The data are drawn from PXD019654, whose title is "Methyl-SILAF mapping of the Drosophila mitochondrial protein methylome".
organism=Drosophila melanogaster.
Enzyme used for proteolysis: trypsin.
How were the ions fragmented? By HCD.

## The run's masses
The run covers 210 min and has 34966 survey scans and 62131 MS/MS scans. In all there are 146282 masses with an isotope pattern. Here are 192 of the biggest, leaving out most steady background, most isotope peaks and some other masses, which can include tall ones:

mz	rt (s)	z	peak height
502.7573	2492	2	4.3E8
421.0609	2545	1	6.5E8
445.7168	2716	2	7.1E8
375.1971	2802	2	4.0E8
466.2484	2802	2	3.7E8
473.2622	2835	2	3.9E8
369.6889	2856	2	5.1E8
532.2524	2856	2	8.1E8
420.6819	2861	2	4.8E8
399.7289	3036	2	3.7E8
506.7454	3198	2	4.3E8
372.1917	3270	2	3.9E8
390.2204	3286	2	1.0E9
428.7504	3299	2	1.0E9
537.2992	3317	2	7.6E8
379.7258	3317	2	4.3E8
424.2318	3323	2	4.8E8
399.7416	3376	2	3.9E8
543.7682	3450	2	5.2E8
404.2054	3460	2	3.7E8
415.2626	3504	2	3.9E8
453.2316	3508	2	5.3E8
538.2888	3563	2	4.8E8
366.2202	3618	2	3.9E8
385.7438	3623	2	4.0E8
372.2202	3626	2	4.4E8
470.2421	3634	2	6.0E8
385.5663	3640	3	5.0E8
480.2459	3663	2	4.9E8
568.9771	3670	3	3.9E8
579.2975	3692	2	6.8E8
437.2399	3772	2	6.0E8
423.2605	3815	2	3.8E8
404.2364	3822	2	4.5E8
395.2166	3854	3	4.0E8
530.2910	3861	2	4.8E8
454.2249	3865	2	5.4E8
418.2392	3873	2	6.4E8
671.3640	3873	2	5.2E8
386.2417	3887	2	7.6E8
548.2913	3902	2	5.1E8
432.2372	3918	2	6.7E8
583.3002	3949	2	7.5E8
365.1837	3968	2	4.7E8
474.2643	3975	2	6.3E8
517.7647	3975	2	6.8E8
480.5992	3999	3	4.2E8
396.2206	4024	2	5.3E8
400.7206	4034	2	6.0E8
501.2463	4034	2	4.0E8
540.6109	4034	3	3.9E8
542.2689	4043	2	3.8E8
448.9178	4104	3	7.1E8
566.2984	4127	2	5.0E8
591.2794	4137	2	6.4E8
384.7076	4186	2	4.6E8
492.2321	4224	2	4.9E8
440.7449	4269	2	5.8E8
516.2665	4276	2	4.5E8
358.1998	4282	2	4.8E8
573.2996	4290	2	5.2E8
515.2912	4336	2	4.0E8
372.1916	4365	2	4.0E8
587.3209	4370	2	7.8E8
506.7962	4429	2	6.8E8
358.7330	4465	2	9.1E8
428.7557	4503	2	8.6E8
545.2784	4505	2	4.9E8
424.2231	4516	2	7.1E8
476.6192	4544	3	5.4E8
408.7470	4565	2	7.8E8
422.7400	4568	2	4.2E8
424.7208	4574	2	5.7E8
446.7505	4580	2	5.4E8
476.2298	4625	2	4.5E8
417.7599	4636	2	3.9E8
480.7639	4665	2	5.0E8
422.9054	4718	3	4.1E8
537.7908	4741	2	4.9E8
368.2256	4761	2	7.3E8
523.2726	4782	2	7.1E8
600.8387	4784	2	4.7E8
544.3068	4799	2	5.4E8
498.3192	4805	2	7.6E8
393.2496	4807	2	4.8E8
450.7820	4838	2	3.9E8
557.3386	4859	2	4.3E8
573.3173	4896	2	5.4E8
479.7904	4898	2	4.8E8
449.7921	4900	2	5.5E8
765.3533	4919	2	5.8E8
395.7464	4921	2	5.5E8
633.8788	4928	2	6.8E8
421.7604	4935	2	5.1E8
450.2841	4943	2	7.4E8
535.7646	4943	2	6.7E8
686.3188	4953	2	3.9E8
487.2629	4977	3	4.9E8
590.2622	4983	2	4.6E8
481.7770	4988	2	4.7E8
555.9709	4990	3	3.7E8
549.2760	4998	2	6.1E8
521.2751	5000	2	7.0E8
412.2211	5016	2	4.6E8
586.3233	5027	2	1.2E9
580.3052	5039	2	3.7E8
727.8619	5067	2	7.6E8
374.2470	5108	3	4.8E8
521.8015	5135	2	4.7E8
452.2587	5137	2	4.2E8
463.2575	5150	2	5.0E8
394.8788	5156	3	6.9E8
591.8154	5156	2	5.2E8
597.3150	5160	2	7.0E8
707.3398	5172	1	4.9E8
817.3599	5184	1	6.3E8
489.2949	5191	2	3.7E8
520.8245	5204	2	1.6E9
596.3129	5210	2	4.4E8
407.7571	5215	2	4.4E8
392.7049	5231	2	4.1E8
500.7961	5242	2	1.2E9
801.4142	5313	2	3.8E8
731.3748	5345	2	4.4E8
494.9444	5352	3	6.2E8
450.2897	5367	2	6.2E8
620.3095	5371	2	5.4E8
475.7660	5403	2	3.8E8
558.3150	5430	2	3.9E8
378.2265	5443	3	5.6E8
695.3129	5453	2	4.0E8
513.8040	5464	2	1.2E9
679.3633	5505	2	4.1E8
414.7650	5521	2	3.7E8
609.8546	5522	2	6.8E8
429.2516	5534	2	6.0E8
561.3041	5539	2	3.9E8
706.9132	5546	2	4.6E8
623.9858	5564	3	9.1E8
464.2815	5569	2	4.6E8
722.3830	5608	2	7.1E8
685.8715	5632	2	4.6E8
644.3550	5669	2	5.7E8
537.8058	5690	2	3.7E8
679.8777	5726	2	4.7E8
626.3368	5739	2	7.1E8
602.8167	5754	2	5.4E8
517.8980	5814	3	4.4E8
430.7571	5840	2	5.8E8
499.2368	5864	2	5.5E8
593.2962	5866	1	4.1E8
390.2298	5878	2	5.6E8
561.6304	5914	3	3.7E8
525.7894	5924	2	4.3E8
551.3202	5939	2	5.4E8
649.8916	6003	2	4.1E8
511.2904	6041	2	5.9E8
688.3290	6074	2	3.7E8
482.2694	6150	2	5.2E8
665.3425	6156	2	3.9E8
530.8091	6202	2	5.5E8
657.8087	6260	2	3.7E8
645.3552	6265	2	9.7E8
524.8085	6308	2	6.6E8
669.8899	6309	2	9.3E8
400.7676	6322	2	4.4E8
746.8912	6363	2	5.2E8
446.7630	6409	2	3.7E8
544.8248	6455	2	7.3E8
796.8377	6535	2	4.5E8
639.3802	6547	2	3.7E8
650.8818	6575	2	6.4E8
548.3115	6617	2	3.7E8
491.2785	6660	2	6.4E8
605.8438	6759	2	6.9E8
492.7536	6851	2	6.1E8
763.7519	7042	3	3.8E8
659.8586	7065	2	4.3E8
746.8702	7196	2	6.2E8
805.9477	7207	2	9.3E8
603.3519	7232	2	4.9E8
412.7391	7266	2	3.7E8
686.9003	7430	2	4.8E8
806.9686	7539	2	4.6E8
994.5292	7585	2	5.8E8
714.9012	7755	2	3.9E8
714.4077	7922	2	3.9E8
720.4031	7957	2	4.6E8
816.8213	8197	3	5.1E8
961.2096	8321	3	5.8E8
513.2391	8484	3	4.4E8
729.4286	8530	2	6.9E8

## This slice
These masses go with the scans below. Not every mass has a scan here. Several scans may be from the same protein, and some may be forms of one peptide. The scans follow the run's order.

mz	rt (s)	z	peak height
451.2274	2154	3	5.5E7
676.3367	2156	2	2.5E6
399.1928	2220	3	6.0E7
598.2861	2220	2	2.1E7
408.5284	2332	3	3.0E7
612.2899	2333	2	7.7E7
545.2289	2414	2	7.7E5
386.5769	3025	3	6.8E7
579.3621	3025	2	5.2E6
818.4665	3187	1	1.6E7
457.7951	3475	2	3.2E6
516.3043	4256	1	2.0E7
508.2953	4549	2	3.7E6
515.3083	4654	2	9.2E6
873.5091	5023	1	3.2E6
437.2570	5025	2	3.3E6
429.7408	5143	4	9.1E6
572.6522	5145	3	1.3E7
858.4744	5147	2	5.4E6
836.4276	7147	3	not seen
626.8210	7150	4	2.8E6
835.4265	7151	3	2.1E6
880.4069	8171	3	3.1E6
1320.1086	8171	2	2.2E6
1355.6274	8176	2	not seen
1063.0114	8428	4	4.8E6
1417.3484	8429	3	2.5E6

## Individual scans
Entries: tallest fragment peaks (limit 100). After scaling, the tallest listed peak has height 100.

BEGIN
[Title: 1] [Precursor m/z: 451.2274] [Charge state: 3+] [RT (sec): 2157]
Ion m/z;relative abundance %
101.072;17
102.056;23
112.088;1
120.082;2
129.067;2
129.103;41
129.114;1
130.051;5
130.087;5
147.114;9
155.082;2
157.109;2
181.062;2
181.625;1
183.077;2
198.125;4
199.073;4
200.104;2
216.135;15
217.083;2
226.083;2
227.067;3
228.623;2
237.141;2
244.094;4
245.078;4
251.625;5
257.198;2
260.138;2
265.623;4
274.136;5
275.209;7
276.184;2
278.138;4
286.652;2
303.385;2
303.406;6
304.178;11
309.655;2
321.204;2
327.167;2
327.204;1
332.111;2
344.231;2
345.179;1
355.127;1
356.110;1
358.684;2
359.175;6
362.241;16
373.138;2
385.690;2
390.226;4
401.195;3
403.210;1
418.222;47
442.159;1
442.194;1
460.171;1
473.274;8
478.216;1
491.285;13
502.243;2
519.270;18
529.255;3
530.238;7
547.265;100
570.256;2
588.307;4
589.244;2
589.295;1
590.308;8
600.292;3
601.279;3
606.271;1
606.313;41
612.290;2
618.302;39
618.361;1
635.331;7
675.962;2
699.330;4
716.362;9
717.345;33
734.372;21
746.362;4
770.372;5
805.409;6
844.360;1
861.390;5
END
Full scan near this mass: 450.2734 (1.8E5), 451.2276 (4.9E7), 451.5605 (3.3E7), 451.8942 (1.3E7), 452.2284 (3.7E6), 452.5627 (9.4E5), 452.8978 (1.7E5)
Sequences that fit:
* RFNEAQDESKK - secure
Source protein: ATP synthase subunit alpha, mitochondrial (blw, P35381)
Fragment ions: 101.072 is imm(Q) | 102.056 is imm(E) | 112.088 is imm(R-NH3) | 120.082 is imm(F) | 129.103 is y1-H2O | 129.114 is a1 | 130.087 is y1-NH3 | 147.114 is y1 | 181.625 is y3^2 | 198.125 is internal-SK-H2O | 199.073 is internal-ES-H2O | 200.104 is internal-AQ | 216.135 is internal-SK | 217.083 is internal-ES | 226.083 is internal-NE-H2O | 227.067 is internal-DE-H2O | 237.141 is y4-H2O^2 | 244.094 is internal-NE | 245.078 is internal-DE | 257.198 is y2-H2O | 265.623 is b4-NH3^2 | 274.136 is b4^2 | 275.209 is y2 | 276.184 is a2 | 304.178 is b2 | 309.655 is b5^2 | 327.167 is internal-ESK-H2O | 332.111 is internal-DES | 344.231 is y3-H2O | 345.179 is internal-ESK | 355.127 is internal-QDE-H2O | 358.684 is y6-H2O^2 | 359.175 is y6-NH3^2 | 362.241 is y3 | 373.138 is internal-QDE | 390.226 is a3 | 401.195 is b3-NH3 | 403.210 is y7^2 | 418.222 is b3 | 460.171 is internal-QDES | 473.274 is y4-H2O | 491.285 is y4 | 519.270 is a4 | 529.255 is b4-H2O | 530.238 is b4-NH3 | 547.265 is b4 | 588.307 is y5-H2O | 590.308 is a5 | 600.292 is b5-H2O | 601.279 is b5-NH3 | 606.313 is y5 | 618.302 is b5 | 716.362 is y6-H2O | 717.345 is y6-NH3 | 734.372 is y6 | 746.362 is b6 | 805.409 is y7 | 844.360 is b7-NH3 | 861.390 is b7

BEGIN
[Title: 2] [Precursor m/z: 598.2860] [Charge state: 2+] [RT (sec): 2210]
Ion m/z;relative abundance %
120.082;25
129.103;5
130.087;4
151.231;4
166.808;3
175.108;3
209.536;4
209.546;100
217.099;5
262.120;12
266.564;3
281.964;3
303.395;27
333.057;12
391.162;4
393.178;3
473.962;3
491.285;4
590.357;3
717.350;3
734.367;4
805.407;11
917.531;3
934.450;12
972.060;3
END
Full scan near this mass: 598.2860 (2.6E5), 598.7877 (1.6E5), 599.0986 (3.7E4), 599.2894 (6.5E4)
Relative to scan 1, this peptide measures about 156.10 Da lighter. The peaks in common include that scan's y4, y6 and y7. Shifted by that mass: that scan's b3 to 262.120 (b2 here), b4 to 391.162 (b3 here).
Sequences that fit:
* FNEAQDESKK - probable
Source protein: ATP synthase subunit alpha, mitochondrial (blw, P35381)
Fragment ions: 120.082 is imm(F) | 129.103 is y1-H2O | 130.087 is y1-NH3 | 262.120 is b2 | 391.162 is b3 | 491.285 is y4 | 717.350 is y6-NH3 | 734.367 is y6 | 805.407 is y7 | 934.450 is y8

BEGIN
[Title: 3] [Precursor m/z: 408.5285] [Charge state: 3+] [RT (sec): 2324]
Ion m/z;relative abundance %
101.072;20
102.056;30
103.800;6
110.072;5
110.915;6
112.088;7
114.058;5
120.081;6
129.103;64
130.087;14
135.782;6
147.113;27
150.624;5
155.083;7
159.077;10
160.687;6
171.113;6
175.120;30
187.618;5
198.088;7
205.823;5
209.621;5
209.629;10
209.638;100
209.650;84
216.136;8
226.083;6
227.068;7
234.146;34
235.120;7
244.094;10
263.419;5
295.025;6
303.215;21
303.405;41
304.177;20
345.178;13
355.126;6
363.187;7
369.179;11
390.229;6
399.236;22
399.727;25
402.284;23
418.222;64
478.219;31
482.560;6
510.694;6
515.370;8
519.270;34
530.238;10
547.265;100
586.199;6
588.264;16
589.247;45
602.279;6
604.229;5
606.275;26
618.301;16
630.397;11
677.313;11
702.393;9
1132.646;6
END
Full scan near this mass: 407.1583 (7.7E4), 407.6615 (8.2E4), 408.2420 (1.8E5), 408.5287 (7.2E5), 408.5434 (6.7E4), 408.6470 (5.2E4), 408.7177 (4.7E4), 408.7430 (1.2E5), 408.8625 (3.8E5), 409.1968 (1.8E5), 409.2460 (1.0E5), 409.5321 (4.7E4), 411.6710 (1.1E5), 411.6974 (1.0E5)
Against scan 1, this peptide measures about 128.10 Da lighter. Shared peaks include scan 1's b2, b3, b4, b5 and y1. Shifted by that mass: scan 1's y3 to 234.146 (y2 here), y4 to 363.187 (y3 here), y5 to 478.219 (y4 here), y6 to 606.275 (y5 here), y7 to 677.313 (y6 here).
Sequences that fit:
* RFNEAQDESK - secure
Source protein: ATP synthase subunit alpha, mitochondrial (blw, P35381)
Fragment ions: 101.072 is imm(Q) | 102.056 is imm(E) | 112.088 is imm(R-NH3) | 120.081 is imm(F) | 129.103 is y1-H2O | 130.087 is y1-NH3 | 147.113 is y1 | 216.136 is y2-H2O | 234.146 is y2 | 304.177 is b2 | 345.178 is y3-H2O | 363.187 is y3 | 390.229 is a3 | 418.222 is b3 | 478.219 is y4 | 519.270 is a4 | 530.238 is b4-NH3 | 547.265 is b4 | 588.264 is y5-H2O | 589.247 is y5-NH3 | 606.275 is y5 | 618.301 is b5 | 677.313 is y6

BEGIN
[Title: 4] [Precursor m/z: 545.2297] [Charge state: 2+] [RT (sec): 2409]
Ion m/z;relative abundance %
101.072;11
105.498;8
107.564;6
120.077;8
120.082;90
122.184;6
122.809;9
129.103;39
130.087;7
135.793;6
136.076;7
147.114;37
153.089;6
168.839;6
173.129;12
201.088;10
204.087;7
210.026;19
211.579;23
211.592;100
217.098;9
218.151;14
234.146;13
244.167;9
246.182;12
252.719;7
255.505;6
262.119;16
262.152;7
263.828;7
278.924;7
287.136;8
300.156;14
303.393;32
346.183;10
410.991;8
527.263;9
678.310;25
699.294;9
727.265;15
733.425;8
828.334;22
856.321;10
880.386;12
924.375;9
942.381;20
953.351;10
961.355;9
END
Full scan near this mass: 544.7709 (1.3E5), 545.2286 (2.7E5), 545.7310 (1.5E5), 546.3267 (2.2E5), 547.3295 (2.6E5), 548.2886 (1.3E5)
Against scan 2, this peptide measures about 106.11 Da lighter. Shared peaks include scan 2's b2. Shifted by that mass: scan 2's y7 to 699.294 (y6 here), y8 to 828.334 (y7 here).
Sequences that fit:
* FNEAQDESK, carrying a sodium ion in place of a proton (+21.982 Da) at an undetermined site - probable
Source protein: ATP synthase subunit alpha, mitochondrial (blw, P35381)
Fragment ions: 101.072 is imm(Q) | 120.082 is imm(F) | 129.103 is y1-H2O | 130.087 is y1-NH3 | 147.114 is y1 | 234.146 is y2 | 262.119 is b2 | 699.294 is y6 | 727.265 is b6 | 828.334 is y7 | 856.321 is b7 | 924.375 is y8-H2O | 942.381 is y8

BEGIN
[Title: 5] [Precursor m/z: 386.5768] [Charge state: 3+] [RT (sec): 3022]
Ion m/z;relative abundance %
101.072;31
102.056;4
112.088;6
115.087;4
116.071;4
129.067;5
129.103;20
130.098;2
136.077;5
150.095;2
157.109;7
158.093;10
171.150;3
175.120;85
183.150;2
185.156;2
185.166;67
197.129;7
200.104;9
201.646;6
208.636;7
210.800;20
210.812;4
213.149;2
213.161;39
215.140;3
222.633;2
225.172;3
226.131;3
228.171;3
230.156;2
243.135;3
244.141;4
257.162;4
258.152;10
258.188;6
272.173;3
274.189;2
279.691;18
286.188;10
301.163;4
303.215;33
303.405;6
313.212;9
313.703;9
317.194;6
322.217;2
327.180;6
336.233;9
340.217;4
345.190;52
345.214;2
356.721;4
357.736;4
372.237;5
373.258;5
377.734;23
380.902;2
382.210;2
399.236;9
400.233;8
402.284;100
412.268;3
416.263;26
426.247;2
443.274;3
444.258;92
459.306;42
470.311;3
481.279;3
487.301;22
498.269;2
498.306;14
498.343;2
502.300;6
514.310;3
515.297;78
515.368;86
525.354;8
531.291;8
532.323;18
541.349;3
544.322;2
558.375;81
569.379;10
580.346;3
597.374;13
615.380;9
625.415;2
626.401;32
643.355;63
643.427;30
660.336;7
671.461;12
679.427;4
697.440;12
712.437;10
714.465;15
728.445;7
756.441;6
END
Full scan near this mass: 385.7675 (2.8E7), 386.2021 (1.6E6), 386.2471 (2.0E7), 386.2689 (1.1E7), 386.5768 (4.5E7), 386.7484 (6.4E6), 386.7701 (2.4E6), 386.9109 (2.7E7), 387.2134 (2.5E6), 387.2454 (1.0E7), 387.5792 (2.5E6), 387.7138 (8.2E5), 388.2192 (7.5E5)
Sequences that fit:
* RSTVAQIVKR - secure
Source protein: ATP synthase subunit alpha, mitochondrial (blw, P35381)
Fragment ions: 101.072 is imm(Q) | 112.088 is imm(R-NH3) | 157.109 is y1-H2O | 158.093 is y1-NH3 | 175.120 is y1 | 185.166 is internal-IV-CO | 200.104 is internal-AQ | 201.646 is y3^2 | 213.161 is internal-IV | 222.633 is b4^2 | 226.131 is b2-H2O | 228.171 is internal-VK | 244.141 is b2 | 258.152 is b5^2 | 258.188 is y4^2 | 286.188 is y2-NH3 | 303.215 is y2 | 313.703 is y5-NH3^2 | 317.194 is a3 | 322.217 is y5^2 | 327.180 is b3-H2O | 345.190 is b3 | 357.736 is y6^2 | 380.902 is prec-NH3^3 | 402.284 is y3 | 416.263 is a4 | 426.247 is b4-H2O | 444.258 is b4 | 487.301 is a5 | 498.269 is b5-NH3 | 498.343 is y4-NH3 | 515.297 is b5 | 515.368 is y4 | 626.401 is y5-NH3 | 643.355 is b6 | 643.427 is y5 | 697.440 is y6-NH3 | 714.465 is y6 | 728.445 is a7 | 756.441 is b7

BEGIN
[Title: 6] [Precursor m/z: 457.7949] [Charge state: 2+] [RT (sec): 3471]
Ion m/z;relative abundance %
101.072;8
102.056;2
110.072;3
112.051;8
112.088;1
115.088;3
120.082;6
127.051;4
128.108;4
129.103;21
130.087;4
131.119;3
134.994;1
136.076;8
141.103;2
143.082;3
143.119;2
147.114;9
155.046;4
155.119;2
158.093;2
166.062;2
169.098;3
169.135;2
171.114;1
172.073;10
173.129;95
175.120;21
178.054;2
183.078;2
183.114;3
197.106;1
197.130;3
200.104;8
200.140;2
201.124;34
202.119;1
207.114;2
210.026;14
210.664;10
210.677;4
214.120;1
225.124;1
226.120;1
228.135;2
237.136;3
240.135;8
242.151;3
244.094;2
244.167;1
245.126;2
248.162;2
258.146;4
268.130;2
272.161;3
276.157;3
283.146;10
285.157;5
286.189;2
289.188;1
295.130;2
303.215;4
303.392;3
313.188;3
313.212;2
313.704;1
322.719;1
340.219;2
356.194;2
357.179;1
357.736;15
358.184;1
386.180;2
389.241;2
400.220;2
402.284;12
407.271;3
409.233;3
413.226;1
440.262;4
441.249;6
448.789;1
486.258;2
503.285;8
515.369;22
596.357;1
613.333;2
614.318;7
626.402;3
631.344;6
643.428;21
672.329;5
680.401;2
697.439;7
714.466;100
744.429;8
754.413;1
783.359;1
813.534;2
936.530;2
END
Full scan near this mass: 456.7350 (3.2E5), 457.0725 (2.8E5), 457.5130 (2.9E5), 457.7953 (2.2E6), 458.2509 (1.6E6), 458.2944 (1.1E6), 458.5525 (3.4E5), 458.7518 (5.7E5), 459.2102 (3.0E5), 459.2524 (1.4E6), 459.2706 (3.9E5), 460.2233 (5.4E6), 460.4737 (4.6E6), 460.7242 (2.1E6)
Compared with scan 5, this peptide measures about 243.13 Da lighter. The peaks in common include that scan's y1, y2, y3, y4, y5, y6 and y6^2. Moved by the same mass: that scan's b4 to 201.124 (b2 here), b5 to 272.161 (b3 here), b6 to 400.220 (b4 here).
Sequences that fit:
* TVAQIVKR - secure
Source protein: ATP synthase subunit alpha, mitochondrial (blw, P35381)
Fragment ions: 101.072 is imm(Q) | 112.088 is imm(R-NH3) | 143.119 is internal-VA-CO | 158.093 is y1-NH3 | 171.114 is internal-VA | 173.129 is a2 | 175.120 is y1 | 183.114 is b2-H2O | 200.104 is internal-AQ | 201.124 is b2 | 242.151 is internal-QI | 244.167 is a3 | 272.161 is b3 | 286.189 is y2-NH3 | 303.215 is y2 | 313.188 is internal-AQI | 313.704 is y5-NH3^2 | 357.736 is y6^2 | 400.220 is b4 | 402.284 is y3 | 407.271 is y7^2 | 448.789 is prec-H2O^2 | 515.369 is y4 | 626.402 is y5-NH3 | 643.428 is y5 | 697.439 is y6-NH3 | 714.466 is y6 | 813.534 is y7

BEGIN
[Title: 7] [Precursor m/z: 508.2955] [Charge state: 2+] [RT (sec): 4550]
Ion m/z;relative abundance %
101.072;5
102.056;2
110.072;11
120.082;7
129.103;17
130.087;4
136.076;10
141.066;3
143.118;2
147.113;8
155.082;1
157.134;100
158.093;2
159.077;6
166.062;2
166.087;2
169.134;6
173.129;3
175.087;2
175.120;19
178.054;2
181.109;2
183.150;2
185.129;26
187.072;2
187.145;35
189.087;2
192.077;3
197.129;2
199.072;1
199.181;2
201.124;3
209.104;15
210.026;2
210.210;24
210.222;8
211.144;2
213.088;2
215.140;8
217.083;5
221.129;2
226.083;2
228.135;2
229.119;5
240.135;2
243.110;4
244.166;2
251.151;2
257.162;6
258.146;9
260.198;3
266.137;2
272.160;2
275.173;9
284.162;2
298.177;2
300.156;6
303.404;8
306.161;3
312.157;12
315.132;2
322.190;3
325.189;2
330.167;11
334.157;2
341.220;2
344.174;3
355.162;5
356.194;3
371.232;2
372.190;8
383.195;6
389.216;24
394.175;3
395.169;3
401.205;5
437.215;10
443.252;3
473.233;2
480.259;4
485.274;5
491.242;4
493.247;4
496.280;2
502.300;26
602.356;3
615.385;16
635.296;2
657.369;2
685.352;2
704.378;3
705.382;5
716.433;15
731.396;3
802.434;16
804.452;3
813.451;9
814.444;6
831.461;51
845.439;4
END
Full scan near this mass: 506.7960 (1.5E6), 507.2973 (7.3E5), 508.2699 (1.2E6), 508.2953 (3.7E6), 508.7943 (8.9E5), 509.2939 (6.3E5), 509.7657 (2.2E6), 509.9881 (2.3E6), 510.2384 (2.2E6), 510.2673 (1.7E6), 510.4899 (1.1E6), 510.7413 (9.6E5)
Sequences that fit:
* AIDTIINQK - secure
Source protein: ATP synthase subunit alpha, mitochondrial (blw, P35381)
Fragment ions: 101.072 is imm(Q) | 129.103 is y1-H2O | 130.087 is y1-NH3 | 147.113 is y1 | 157.134 is a2 | 185.129 is b2 | 187.145 is internal-TI-CO | 189.087 is internal-DT-CO | 197.129 is internal-TI-H2O | 199.072 is internal-DT-H2O | 201.124 is internal-ID-CO | 215.140 is internal-TI | 217.083 is internal-DT | 228.135 is internal-IN | 229.119 is internal-ID | 243.110 is internal-NQ | 257.162 is y2-H2O | 258.146 is y2-NH3 | 272.160 is a3 | 275.173 is y2 | 300.156 is b3 | 312.157 is internal-IDT-H2O | 330.167 is internal-IDT | 341.220 is internal-IIN | 356.194 is internal-INQ | 372.190 is y3-NH3 | 383.195 is b4-H2O | 389.216 is y3 | 401.205 is b4 | 443.252 is internal-IDTI | 485.274 is y4-NH3 | 496.280 is b5-H2O | 502.300 is y4 | 615.385 is y5 | 716.433 is y6 | 813.451 is y7-H2O | 831.461 is y7

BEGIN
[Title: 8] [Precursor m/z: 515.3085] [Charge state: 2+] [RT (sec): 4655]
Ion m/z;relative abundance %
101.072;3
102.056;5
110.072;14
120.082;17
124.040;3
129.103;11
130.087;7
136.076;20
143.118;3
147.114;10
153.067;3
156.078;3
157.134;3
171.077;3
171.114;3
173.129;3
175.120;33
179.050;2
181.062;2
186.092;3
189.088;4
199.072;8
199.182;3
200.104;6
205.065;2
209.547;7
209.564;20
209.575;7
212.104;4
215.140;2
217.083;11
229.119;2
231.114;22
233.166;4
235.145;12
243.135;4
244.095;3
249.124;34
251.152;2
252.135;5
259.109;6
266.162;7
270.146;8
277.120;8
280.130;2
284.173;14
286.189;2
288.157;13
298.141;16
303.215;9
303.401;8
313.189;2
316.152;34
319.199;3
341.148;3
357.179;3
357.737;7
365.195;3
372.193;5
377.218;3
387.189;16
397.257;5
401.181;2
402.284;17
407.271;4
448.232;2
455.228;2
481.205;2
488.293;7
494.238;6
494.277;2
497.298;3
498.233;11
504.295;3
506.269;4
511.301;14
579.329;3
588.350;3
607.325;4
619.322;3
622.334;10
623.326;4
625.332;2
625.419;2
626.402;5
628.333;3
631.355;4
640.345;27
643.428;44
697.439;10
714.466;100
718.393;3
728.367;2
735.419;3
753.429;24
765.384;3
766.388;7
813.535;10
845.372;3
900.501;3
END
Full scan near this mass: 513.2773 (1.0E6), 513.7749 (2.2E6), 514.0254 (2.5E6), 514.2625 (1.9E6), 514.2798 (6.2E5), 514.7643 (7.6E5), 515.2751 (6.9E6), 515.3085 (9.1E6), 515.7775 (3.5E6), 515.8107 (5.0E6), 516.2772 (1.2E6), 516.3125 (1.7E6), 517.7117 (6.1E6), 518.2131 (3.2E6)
Against scan 6, this peptide measures about 115.03 Da heavier. The peaks in common include scan 6's y1, y2, y3, y5, y6, y6^2, y7 and y7^2. Shifted by that mass: that scan's b2 to 316.152 (b3 here), b3 to 387.189 (b4 here).
Sequences that fit:
* [+27.9949]-STVAQIVKR - probable
Source protein: ATP synthase subunit alpha, mitochondrial (blw, P35381)
Fragment ions: 101.072 is imm(Q) | 143.118 is internal-VA-CO | 171.114 is internal-VA | 175.120 is y1 | 189.088 is a2 | 199.072 is b2-H2O | 200.104 is internal-AQ | 217.083 is b2 | 286.189 is y2-NH3 | 288.157 is a3 | 298.141 is b3-H2O | 303.215 is y2 | 313.189 is internal-AQI | 316.152 is b3 | 357.737 is y6^2 | 387.189 is b4 | 402.284 is y3 | 407.271 is y7^2 | 626.402 is y5-NH3 | 628.333 is b6 | 643.428 is y5 | 697.439 is y6-NH3 | 714.466 is y6 | 813.535 is y7

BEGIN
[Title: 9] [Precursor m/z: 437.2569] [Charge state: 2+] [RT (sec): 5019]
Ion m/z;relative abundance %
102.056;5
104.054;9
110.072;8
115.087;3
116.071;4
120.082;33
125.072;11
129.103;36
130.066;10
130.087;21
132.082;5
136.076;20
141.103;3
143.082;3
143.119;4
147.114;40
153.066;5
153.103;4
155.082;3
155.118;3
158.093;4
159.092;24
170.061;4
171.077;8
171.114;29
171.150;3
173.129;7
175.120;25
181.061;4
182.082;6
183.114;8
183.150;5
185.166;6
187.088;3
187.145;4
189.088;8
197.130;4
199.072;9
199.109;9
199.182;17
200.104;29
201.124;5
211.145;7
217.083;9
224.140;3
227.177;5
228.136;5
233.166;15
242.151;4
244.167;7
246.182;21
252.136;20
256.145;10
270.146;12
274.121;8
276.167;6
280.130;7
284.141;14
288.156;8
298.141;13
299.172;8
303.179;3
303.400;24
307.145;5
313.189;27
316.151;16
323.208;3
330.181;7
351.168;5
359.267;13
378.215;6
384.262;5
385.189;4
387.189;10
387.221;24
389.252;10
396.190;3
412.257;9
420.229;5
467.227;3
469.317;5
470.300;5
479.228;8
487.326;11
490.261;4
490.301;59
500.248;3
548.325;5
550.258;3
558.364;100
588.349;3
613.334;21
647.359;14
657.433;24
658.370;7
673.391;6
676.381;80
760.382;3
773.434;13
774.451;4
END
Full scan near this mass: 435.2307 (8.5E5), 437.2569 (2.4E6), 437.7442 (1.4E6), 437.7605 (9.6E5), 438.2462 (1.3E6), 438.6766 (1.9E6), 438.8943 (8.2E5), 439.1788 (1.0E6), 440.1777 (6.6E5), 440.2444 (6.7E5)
Against scan 8, this peptide measures about 156.10 Da lighter. Shared peaks include that scan's b2, b3 and b4. Moved by the same mass: that scan's y2 to 147.114 (y1 here), y3 to 246.182 (y2 here), y5 to 487.326 (y4 here), y6 to 558.364 (y5 here), y7 to 657.433 (y6 here).
Sequences that fit:
* [+27.9949]-STVAQIVK - probable
Source protein: ATP synthase subunit alpha, mitochondrial (blw, P35381)
Fragment ions: 129.103 is y1-H2O | 130.087 is y1-NH3 | 147.114 is y1 | 189.088 is a2 | 199.072 is b2-H2O | 217.083 is b2 | 244.167 is y4^2 | 246.182 is y2 | 288.156 is a3 | 298.141 is b3-H2O | 299.172 is internal-VAQ | 313.189 is internal-AQI | 316.151 is b3 | 359.267 is y3 | 387.189 is b4 | 412.257 is internal-VAQI | 469.317 is y4-H2O | 470.300 is y4-NH3 | 487.326 is y4 | 558.364 is y5 | 657.433 is y6

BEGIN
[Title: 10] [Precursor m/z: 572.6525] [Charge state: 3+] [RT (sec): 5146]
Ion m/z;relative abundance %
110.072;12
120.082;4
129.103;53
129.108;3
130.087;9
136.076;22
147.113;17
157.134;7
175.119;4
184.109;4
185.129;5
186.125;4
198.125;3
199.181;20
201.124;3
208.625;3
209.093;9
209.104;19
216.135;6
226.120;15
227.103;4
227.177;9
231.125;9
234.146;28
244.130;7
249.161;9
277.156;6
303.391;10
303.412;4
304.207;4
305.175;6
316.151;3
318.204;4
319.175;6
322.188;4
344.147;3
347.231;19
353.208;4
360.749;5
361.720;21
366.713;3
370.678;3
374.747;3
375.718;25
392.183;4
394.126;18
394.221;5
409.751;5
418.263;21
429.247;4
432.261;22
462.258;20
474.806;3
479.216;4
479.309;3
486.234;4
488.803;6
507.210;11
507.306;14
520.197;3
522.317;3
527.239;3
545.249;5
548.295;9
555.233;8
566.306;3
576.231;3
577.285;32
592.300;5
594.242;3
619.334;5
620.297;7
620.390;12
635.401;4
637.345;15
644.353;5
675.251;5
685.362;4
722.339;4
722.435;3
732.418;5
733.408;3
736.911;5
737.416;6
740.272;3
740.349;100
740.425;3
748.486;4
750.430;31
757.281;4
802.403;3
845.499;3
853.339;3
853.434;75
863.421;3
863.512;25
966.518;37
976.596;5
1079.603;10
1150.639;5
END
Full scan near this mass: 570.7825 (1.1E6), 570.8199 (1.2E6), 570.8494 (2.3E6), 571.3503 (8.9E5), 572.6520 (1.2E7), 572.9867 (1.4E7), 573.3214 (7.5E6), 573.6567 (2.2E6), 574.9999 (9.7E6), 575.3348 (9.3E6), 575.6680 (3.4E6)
Sequences that fit:
* DKGKHALIIYDDLSK - secure
Source protein: ATP synthase subunit alpha, mitochondrial (blw, P35381)
Fragment ions: 110.072 is imm(H) | 129.103 is y1-H2O | 130.087 is y1-NH3 | 136.076 is imm(Y) | 147.113 is y1 | 157.134 is internal-AL-CO | 185.129 is internal-AL | 186.125 is internal-KG | 199.181 is internal-LI-CO | 201.124 is internal-LS | 209.104 is internal-HA | 216.135 is a2 | 226.120 is b2-H2O | 227.103 is b2-NH3 | 227.177 is internal-LI | 234.146 is y2 | 244.130 is b2 | 249.161 is internal-IY-CO | 277.156 is internal-IY | 316.151 is internal-DLS | 319.175 is b6^2 | 322.188 is internal-HAL | 344.147 is internal-DDL | 347.231 is y3 | 366.713 is b7-H2O^2 | 370.678 is y6^2 | 375.718 is b7^2 | 392.183 is internal-IYD | 394.126 is internal-YDD | 394.221 is internal-GKHA | 429.247 is b4 | 432.261 is b8^2 | 462.258 is y4 | 488.803 is b9^2 | 507.210 is internal-IYDD | 548.295 is b5-H2O | 566.306 is b5 | 577.285 is y5 | 619.334 is b6-H2O | 637.345 is b6 | 644.353 is y11^2 | 685.362 is b12^2 | 722.339 is y6-H2O | 722.435 is a7 | 732.418 is b7-H2O | 733.408 is b7-NH3 | 736.911 is y13^2 | 737.416 is y13^2 13C | 740.349 is y6 | 750.430 is b7 | 845.499 is b8-H2O | 853.434 is y7 | 863.512 is b8 | 966.518 is y8 | 976.596 is b9 | 1079.603 is y9 | 1150.639 is y10

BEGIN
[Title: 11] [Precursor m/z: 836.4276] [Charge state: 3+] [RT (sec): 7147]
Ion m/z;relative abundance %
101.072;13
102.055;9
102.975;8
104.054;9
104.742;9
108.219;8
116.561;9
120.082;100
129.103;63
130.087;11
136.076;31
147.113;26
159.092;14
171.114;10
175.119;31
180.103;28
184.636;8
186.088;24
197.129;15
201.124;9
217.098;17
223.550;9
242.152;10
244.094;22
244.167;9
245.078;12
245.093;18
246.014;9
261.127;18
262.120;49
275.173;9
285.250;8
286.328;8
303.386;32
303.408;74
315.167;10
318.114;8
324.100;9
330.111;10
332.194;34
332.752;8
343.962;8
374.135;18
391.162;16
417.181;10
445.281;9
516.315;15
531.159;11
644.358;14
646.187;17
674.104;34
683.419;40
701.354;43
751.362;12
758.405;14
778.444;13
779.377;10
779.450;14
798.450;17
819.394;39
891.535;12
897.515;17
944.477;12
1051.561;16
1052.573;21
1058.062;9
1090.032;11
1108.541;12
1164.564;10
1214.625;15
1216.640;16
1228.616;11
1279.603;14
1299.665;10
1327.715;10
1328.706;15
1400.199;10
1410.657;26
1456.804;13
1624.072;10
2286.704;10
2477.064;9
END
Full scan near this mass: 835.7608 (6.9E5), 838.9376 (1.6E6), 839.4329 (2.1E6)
Sequences that fit:
* FNEAQDESKKLYC[+57.0215]IYVAIGQK isolated at M+3 - probable
Source protein: ATP synthase subunit alpha, mitochondrial (blw, P35381)
Fragment ions: 101.072 is imm(Q) | 102.055 is imm(E) | 120.082 is imm(F) | 129.103 is y1-H2O | 130.087 is y1-NH3 | 136.076 is imm(Y) | 147.113 is y1 | 242.152 is internal-AIG | 245.093 is b2-NH3 | 262.120 is b2 | 275.173 is y2 | 315.167 is y3-NH3 | 332.194 is y3 | 374.135 is b3-NH3 | 391.162 is b3 | 445.281 is y4 | 516.315 is y5 | 778.444 is y7 | 779.450 is y7 13C | 891.535 is y8 | 1051.561 is y9 | 1052.573 is y9 13C | 1214.625 is y10 | 1327.715 is y11

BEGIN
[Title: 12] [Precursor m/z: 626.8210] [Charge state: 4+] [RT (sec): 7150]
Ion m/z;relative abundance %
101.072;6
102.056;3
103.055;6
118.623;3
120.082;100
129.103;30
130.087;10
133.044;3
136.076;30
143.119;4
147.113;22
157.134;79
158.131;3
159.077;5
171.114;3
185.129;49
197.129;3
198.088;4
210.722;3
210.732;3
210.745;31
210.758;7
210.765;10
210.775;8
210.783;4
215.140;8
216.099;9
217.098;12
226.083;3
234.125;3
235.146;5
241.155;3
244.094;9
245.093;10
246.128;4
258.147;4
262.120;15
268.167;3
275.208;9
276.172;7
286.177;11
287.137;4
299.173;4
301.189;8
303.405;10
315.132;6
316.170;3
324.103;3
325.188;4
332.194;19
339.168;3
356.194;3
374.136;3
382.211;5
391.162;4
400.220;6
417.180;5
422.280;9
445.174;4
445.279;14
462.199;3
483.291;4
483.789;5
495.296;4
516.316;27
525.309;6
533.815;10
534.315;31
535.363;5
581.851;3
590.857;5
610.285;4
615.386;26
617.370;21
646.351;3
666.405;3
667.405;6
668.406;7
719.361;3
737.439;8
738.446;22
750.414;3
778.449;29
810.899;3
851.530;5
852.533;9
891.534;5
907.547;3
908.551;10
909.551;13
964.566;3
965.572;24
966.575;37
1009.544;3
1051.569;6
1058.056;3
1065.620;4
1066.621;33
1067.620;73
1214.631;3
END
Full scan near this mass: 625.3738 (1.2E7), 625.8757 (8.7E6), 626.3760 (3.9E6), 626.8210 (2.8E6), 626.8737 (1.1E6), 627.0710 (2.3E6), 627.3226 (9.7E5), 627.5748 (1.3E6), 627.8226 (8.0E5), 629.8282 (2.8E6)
Sequences that fit:
* FNEAQDESKKLYC[+57.0215]IYVAIGQK - secure
Source protein: ATP synthase subunit alpha, mitochondrial (blw, P35381)
Fragment ions: 101.072 is imm(Q) | 102.056 is imm(E) | 120.082 is imm(F) | 129.103 is y1-H2O | 130.087 is y1-NH3 | 133.044 is imm(C(cam)) | 136.076 is imm(Y) | 147.113 is y1 | 234.125 is a2 | 245.093 is b2-NH3 | 258.147 is y2-NH3 | 262.120 is b2 | 299.173 is internal-IGQ | 315.132 is internal-NEA | 332.194 is y3 | 374.136 is b3-NH3 | 391.162 is b3 | 445.174 is b4-NH3 | 445.279 is y4 | 462.199 is b4 | 516.316 is y5 | 615.386 is y6 | 778.449 is y7 | 891.534 is y8 | 1051.569 is y9 | 1214.631 is y10
Likely also present: ALTGGIAMLFKK/2 at m/z 625.37, with 185.129 is b2 | 275.208 is y2 | 286.177 is b3 | 400.220 is b5 | 422.280 is y3 | 535.363 is y4 | 666.405 is y5 | 737.439 is y6 | 907.547 is y8 | 964.566 is y9 | 1065.620 is y10

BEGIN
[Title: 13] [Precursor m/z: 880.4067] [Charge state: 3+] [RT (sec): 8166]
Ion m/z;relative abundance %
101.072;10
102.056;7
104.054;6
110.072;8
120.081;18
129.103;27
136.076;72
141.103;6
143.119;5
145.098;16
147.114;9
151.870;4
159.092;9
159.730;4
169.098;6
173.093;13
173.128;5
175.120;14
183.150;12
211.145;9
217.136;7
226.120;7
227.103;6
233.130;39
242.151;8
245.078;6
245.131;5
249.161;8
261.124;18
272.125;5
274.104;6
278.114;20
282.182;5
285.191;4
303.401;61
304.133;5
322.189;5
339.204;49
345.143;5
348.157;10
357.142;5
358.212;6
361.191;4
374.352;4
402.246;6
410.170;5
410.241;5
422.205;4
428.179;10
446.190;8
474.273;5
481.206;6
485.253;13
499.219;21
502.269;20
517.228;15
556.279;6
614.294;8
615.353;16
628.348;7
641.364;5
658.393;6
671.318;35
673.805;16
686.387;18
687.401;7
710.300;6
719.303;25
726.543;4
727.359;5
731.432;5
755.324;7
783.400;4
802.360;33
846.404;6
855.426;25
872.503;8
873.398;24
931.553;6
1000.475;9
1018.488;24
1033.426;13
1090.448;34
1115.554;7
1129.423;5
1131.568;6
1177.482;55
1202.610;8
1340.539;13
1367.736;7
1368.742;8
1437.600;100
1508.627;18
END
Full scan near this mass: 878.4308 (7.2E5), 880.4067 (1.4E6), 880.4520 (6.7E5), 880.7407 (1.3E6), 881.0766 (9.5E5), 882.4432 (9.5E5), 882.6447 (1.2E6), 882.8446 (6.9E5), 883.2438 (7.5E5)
Sequences that fit:
* TASDAAPLQYLAPYSGC[+57.0215]AMGEYFR - secure
Source protein: ATP synthase subunit alpha, mitochondrial (blw, P35381)
Fragment ions: 101.072 is imm(Q) | 102.056 is imm(E) | 104.054 is imm(M) | 120.081 is imm(F) | 136.076 is imm(Y) | 141.103 is internal-AP-CO | 145.098 is a2 | 169.098 is internal-AP | 173.093 is b2 | 175.120 is y1 | 183.150 is internal-PL-CO | 211.145 is internal-PL | 233.130 is internal-PY-CO | 242.151 is internal-LQ | 261.124 is internal-PY | 274.104 is internal-ASD | 282.182 is internal-APL | 322.189 is y2 | 339.204 is internal-PLQ | 345.143 is internal-ASDA | 348.157 is internal-PYS | 357.142 is b4-H2O | 410.241 is internal-APLQ | 428.179 is b5-H2O | 446.190 is b5 | 485.253 is y3 | 499.219 is b6-H2O | 502.269 is internal-PLQY | 517.228 is b6 | 614.294 is y4 | 615.353 is internal-PLQYL | 671.318 is y5 | 686.387 is internal-PLQYLA | 710.300 is y12-H2O^2 | 719.303 is y12^2 | 727.359 is b8 | 802.360 is y6 | 855.426 is b9 | 873.398 is y7 | 1000.475 is b10-H2O | 1018.488 is b10 | 1033.426 is y8 | 1090.448 is y9 | 1131.568 is b11 | 1177.482 is y10 | 1202.610 is b12 | 1340.539 is y11 | 1437.600 is y12 | 1508.627 is y13

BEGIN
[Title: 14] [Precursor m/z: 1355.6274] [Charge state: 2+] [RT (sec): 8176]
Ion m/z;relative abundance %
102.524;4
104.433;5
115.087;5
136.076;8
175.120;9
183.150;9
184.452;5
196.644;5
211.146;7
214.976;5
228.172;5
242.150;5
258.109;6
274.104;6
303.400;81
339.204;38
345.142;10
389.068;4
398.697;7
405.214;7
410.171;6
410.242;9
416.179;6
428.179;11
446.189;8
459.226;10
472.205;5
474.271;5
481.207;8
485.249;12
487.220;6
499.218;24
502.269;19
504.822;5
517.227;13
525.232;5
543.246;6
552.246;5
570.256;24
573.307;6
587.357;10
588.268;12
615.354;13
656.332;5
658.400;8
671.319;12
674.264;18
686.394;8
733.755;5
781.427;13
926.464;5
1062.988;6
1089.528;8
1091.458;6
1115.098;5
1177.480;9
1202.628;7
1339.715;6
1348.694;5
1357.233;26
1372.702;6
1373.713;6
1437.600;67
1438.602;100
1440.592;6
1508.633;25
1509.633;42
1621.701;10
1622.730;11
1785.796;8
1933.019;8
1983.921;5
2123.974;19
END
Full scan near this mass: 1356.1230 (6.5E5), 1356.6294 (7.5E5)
Against scan 13, this peptide measures about 71.04 Da heavier. Recurring here: scan 13's y1, y3, y5, y10, y12 and y13. Shifted by that mass: that scan's b5 to 517.227 (b6 here), b6 to 588.268 (b7 here), b9 to 926.464 (b10 here), b10 to 1089.528 (b11 here), b11 to 1202.628 (b12 here).
Sequences that fit:
* ATASDAAPLQYLAPYSGC[+57.0215]AMGEYFR - probable
Source protein: ATP synthase subunit alpha, mitochondrial (blw, P35381)
Fragment ions: 136.076 is imm(Y) | 175.120 is y1 | 258.109 is internal-DAA | 274.104 is internal-ASD | 339.204 is internal-PLQ | 345.142 is internal-ASDA | 405.214 is internal-LQY | 410.242 is internal-APLQ | 428.179 is b5-H2O | 446.189 is b5 | 485.249 is y3 | 499.218 is b6-H2O | 502.269 is internal-PLQY | 517.227 is b6 | 570.256 is b7-H2O | 588.268 is b7 | 615.354 is internal-PLQYL | 671.319 is y5 | 686.394 is internal-PLQYLA | 926.464 is b10 | 1089.528 is b11 | 1177.480 is y10 | 1202.628 is b12 | 1437.600 is y12 | 1438.602 is y12 13C | 1508.633 is y13 | 1509.633 is y13 13C | 1621.701 is y14

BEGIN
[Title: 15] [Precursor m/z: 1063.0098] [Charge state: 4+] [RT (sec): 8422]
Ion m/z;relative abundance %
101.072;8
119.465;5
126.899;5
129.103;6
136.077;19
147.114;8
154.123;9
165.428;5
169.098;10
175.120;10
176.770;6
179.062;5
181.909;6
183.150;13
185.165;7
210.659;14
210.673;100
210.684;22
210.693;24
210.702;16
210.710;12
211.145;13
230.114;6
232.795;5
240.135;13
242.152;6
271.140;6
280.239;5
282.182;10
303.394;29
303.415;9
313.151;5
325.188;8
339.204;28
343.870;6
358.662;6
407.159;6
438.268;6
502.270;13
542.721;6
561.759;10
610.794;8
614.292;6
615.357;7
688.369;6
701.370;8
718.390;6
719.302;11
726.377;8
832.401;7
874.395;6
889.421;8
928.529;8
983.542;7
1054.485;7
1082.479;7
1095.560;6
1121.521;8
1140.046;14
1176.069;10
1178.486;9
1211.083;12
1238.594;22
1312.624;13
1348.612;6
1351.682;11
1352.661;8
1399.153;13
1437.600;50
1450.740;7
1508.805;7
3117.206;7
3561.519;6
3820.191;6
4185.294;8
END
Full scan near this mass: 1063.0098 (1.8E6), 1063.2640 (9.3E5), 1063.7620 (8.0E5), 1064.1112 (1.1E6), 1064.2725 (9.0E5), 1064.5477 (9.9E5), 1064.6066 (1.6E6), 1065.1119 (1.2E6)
Sequences that fit:
* RLTDSGAMGYSVIVSATASDAAPLQYLAPYSGC[+57.0215]AMGEYFR isolated at M+2 - uncertain
Source protein: ATP synthase subunit alpha, mitochondrial (blw, P35381), if the peptide is right
Fragment ions: 101.072 is imm(Q) | 136.077 is imm(Y) | 175.120 is y1 | 240.135 is internal-AAP | 282.182 is internal-APL | 339.204 is internal-PLQ | 502.270 is internal-PLQY | 561.759 is b11-NH3^2 | 610.794 is b12-H2O^2 | 614.292 is y4 | 615.357 is internal-PLQYL | 701.370 is b7 | 719.302 is y12^2 | 832.401 is b8 | 889.421 is b9 | 1054.485 is b22-NH3^2 | 1121.521 is b11-H2O | 1238.594 is b12 | 1351.682 is b13 | 1399.153 is y26^2 | 1437.600 is y12 | 1450.740 is b14

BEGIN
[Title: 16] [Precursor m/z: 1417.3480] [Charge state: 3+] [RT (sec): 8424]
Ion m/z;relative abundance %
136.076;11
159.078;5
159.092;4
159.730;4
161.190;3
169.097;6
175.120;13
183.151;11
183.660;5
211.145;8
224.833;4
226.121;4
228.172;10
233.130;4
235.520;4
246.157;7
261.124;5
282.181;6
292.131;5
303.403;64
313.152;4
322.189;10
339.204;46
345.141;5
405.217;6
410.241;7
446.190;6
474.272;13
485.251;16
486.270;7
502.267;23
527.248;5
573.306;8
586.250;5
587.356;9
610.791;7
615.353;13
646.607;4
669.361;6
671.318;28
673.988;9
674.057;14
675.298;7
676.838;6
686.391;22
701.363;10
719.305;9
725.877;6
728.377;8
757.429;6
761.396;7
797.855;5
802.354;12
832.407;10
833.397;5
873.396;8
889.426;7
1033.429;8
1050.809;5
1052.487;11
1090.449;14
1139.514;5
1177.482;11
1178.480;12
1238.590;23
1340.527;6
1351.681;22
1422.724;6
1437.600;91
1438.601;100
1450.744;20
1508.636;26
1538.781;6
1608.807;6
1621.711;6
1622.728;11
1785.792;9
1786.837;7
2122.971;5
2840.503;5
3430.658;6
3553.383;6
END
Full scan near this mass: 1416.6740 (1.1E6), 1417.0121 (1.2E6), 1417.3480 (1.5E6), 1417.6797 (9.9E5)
Sequences that fit:
* RLTDSGAMGYSVIVSATASDAAPLQYLAPYSGC[+57.0215]AMGEYFR isolated at M+3 - secure
Source protein: ATP synthase subunit alpha, mitochondrial (blw, P35381)
Fragment ions: 136.076 is imm(Y) | 159.078 is internal-SA | 169.097 is internal-AP | 175.120 is y1 | 183.151 is internal-PL-CO | 211.145 is internal-PL | 233.130 is internal-PY-CO | 261.124 is internal-PY | 282.181 is internal-APL | 292.131 is internal-QY | 322.189 is y2 | 339.204 is internal-PLQ | 345.141 is internal-ASDA | 405.217 is internal-LQY | 410.241 is internal-APLQ | 485.251 is y3 | 486.270 is b4 | 502.267 is internal-PLQY | 573.306 is b5 | 610.791 is b12-H2O^2 | 615.353 is internal-PLQYL | 671.318 is y5 | 686.391 is internal-PLQYLA | 701.363 is b7 | 719.305 is y12^2 | 725.877 is b14^2 | 802.354 is y6 | 832.407 is b8 | 873.396 is y7 | 889.426 is b9 | 1033.429 is y8 | 1052.487 is b10 | 1090.449 is y9 | 1139.514 is b11 | 1177.482 is y10 | 1178.480 is y10 13C | 1238.590 is b12 | 1351.681 is b13 | 1437.600 is y12 | 1438.601 is y12 13C | 1450.744 is b14 | 1508.636 is y13 | 1608.807 is b16 | 1621.711 is y14 | 1622.728 is y14 13C | 2122.971 is y18

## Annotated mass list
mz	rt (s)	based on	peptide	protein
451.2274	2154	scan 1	RFNEAQDESKK	blw
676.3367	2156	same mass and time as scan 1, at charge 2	RFNEAQDESKK	blw
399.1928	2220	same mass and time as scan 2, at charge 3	FNEAQDESKK	blw
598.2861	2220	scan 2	FNEAQDESKK	blw
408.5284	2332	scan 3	RFNEAQDESK	blw
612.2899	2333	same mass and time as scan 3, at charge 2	RFNEAQDESK	blw
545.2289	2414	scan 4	FNEAQDESK with a sodium ion in place of a proton (+21.982 Da); the site is not settled	blw
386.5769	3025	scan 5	RSTVAQIVKR	blw
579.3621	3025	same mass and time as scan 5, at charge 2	RSTVAQIVKR	blw
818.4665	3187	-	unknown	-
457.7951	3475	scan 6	TVAQIVKR	blw
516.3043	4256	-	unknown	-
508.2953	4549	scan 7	AIDTIINQK	blw
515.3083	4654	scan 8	[+27.9949]-STVAQIVKR	blw
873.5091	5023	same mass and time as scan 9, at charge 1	[+27.9949]-STVAQIVK	blw
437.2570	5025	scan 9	[+27.9949]-STVAQIVK	blw
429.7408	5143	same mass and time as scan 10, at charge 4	DKGKHALIIYDDLSK	blw
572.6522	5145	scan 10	DKGKHALIIYDDLSK	blw
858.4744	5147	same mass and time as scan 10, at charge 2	DKGKHALIIYDDLSK	blw
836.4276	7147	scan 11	FNEAQDESKKLYC[+57.0215]IYVAIGQK isolated at M+3	blw
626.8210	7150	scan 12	FNEAQDESKKLYC[+57.0215]IYVAIGQK	blw
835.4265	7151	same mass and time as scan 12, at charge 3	FNEAQDESKKLYC[+57.0215]IYVAIGQK	blw
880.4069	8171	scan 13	TASDAAPLQYLAPYSGC[+57.0215]AMGEYFR	blw
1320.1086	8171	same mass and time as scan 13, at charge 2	TASDAAPLQYLAPYSGC[+57.0215]AMGEYFR	blw
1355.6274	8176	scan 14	ATASDAAPLQYLAPYSGC[+57.0215]AMGEYFR	blw
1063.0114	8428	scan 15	RLTDSGAMGYSVIVSATASDAAPLQYLAPYSGC[+57.0215]AMGEYFR isolated at M+2 (uncertain)	blw, if the peptide is right
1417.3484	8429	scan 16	RLTDSGAMGYSVIVSATASDAAPLQYLAPYSGC[+57.0215]AMGEYFR isolated at M+3	blw

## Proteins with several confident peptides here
- Scans 1, 2, 3, 4, 5, 6, 7, 8, 9, 10, 11, 12, 13, 14 and 16: 14 peptides of ATP synthase subunit alpha, mitochondrial (blw, P35381). These scans cover residues 221-315 of its 552 residues. Scan 15 may belong here too.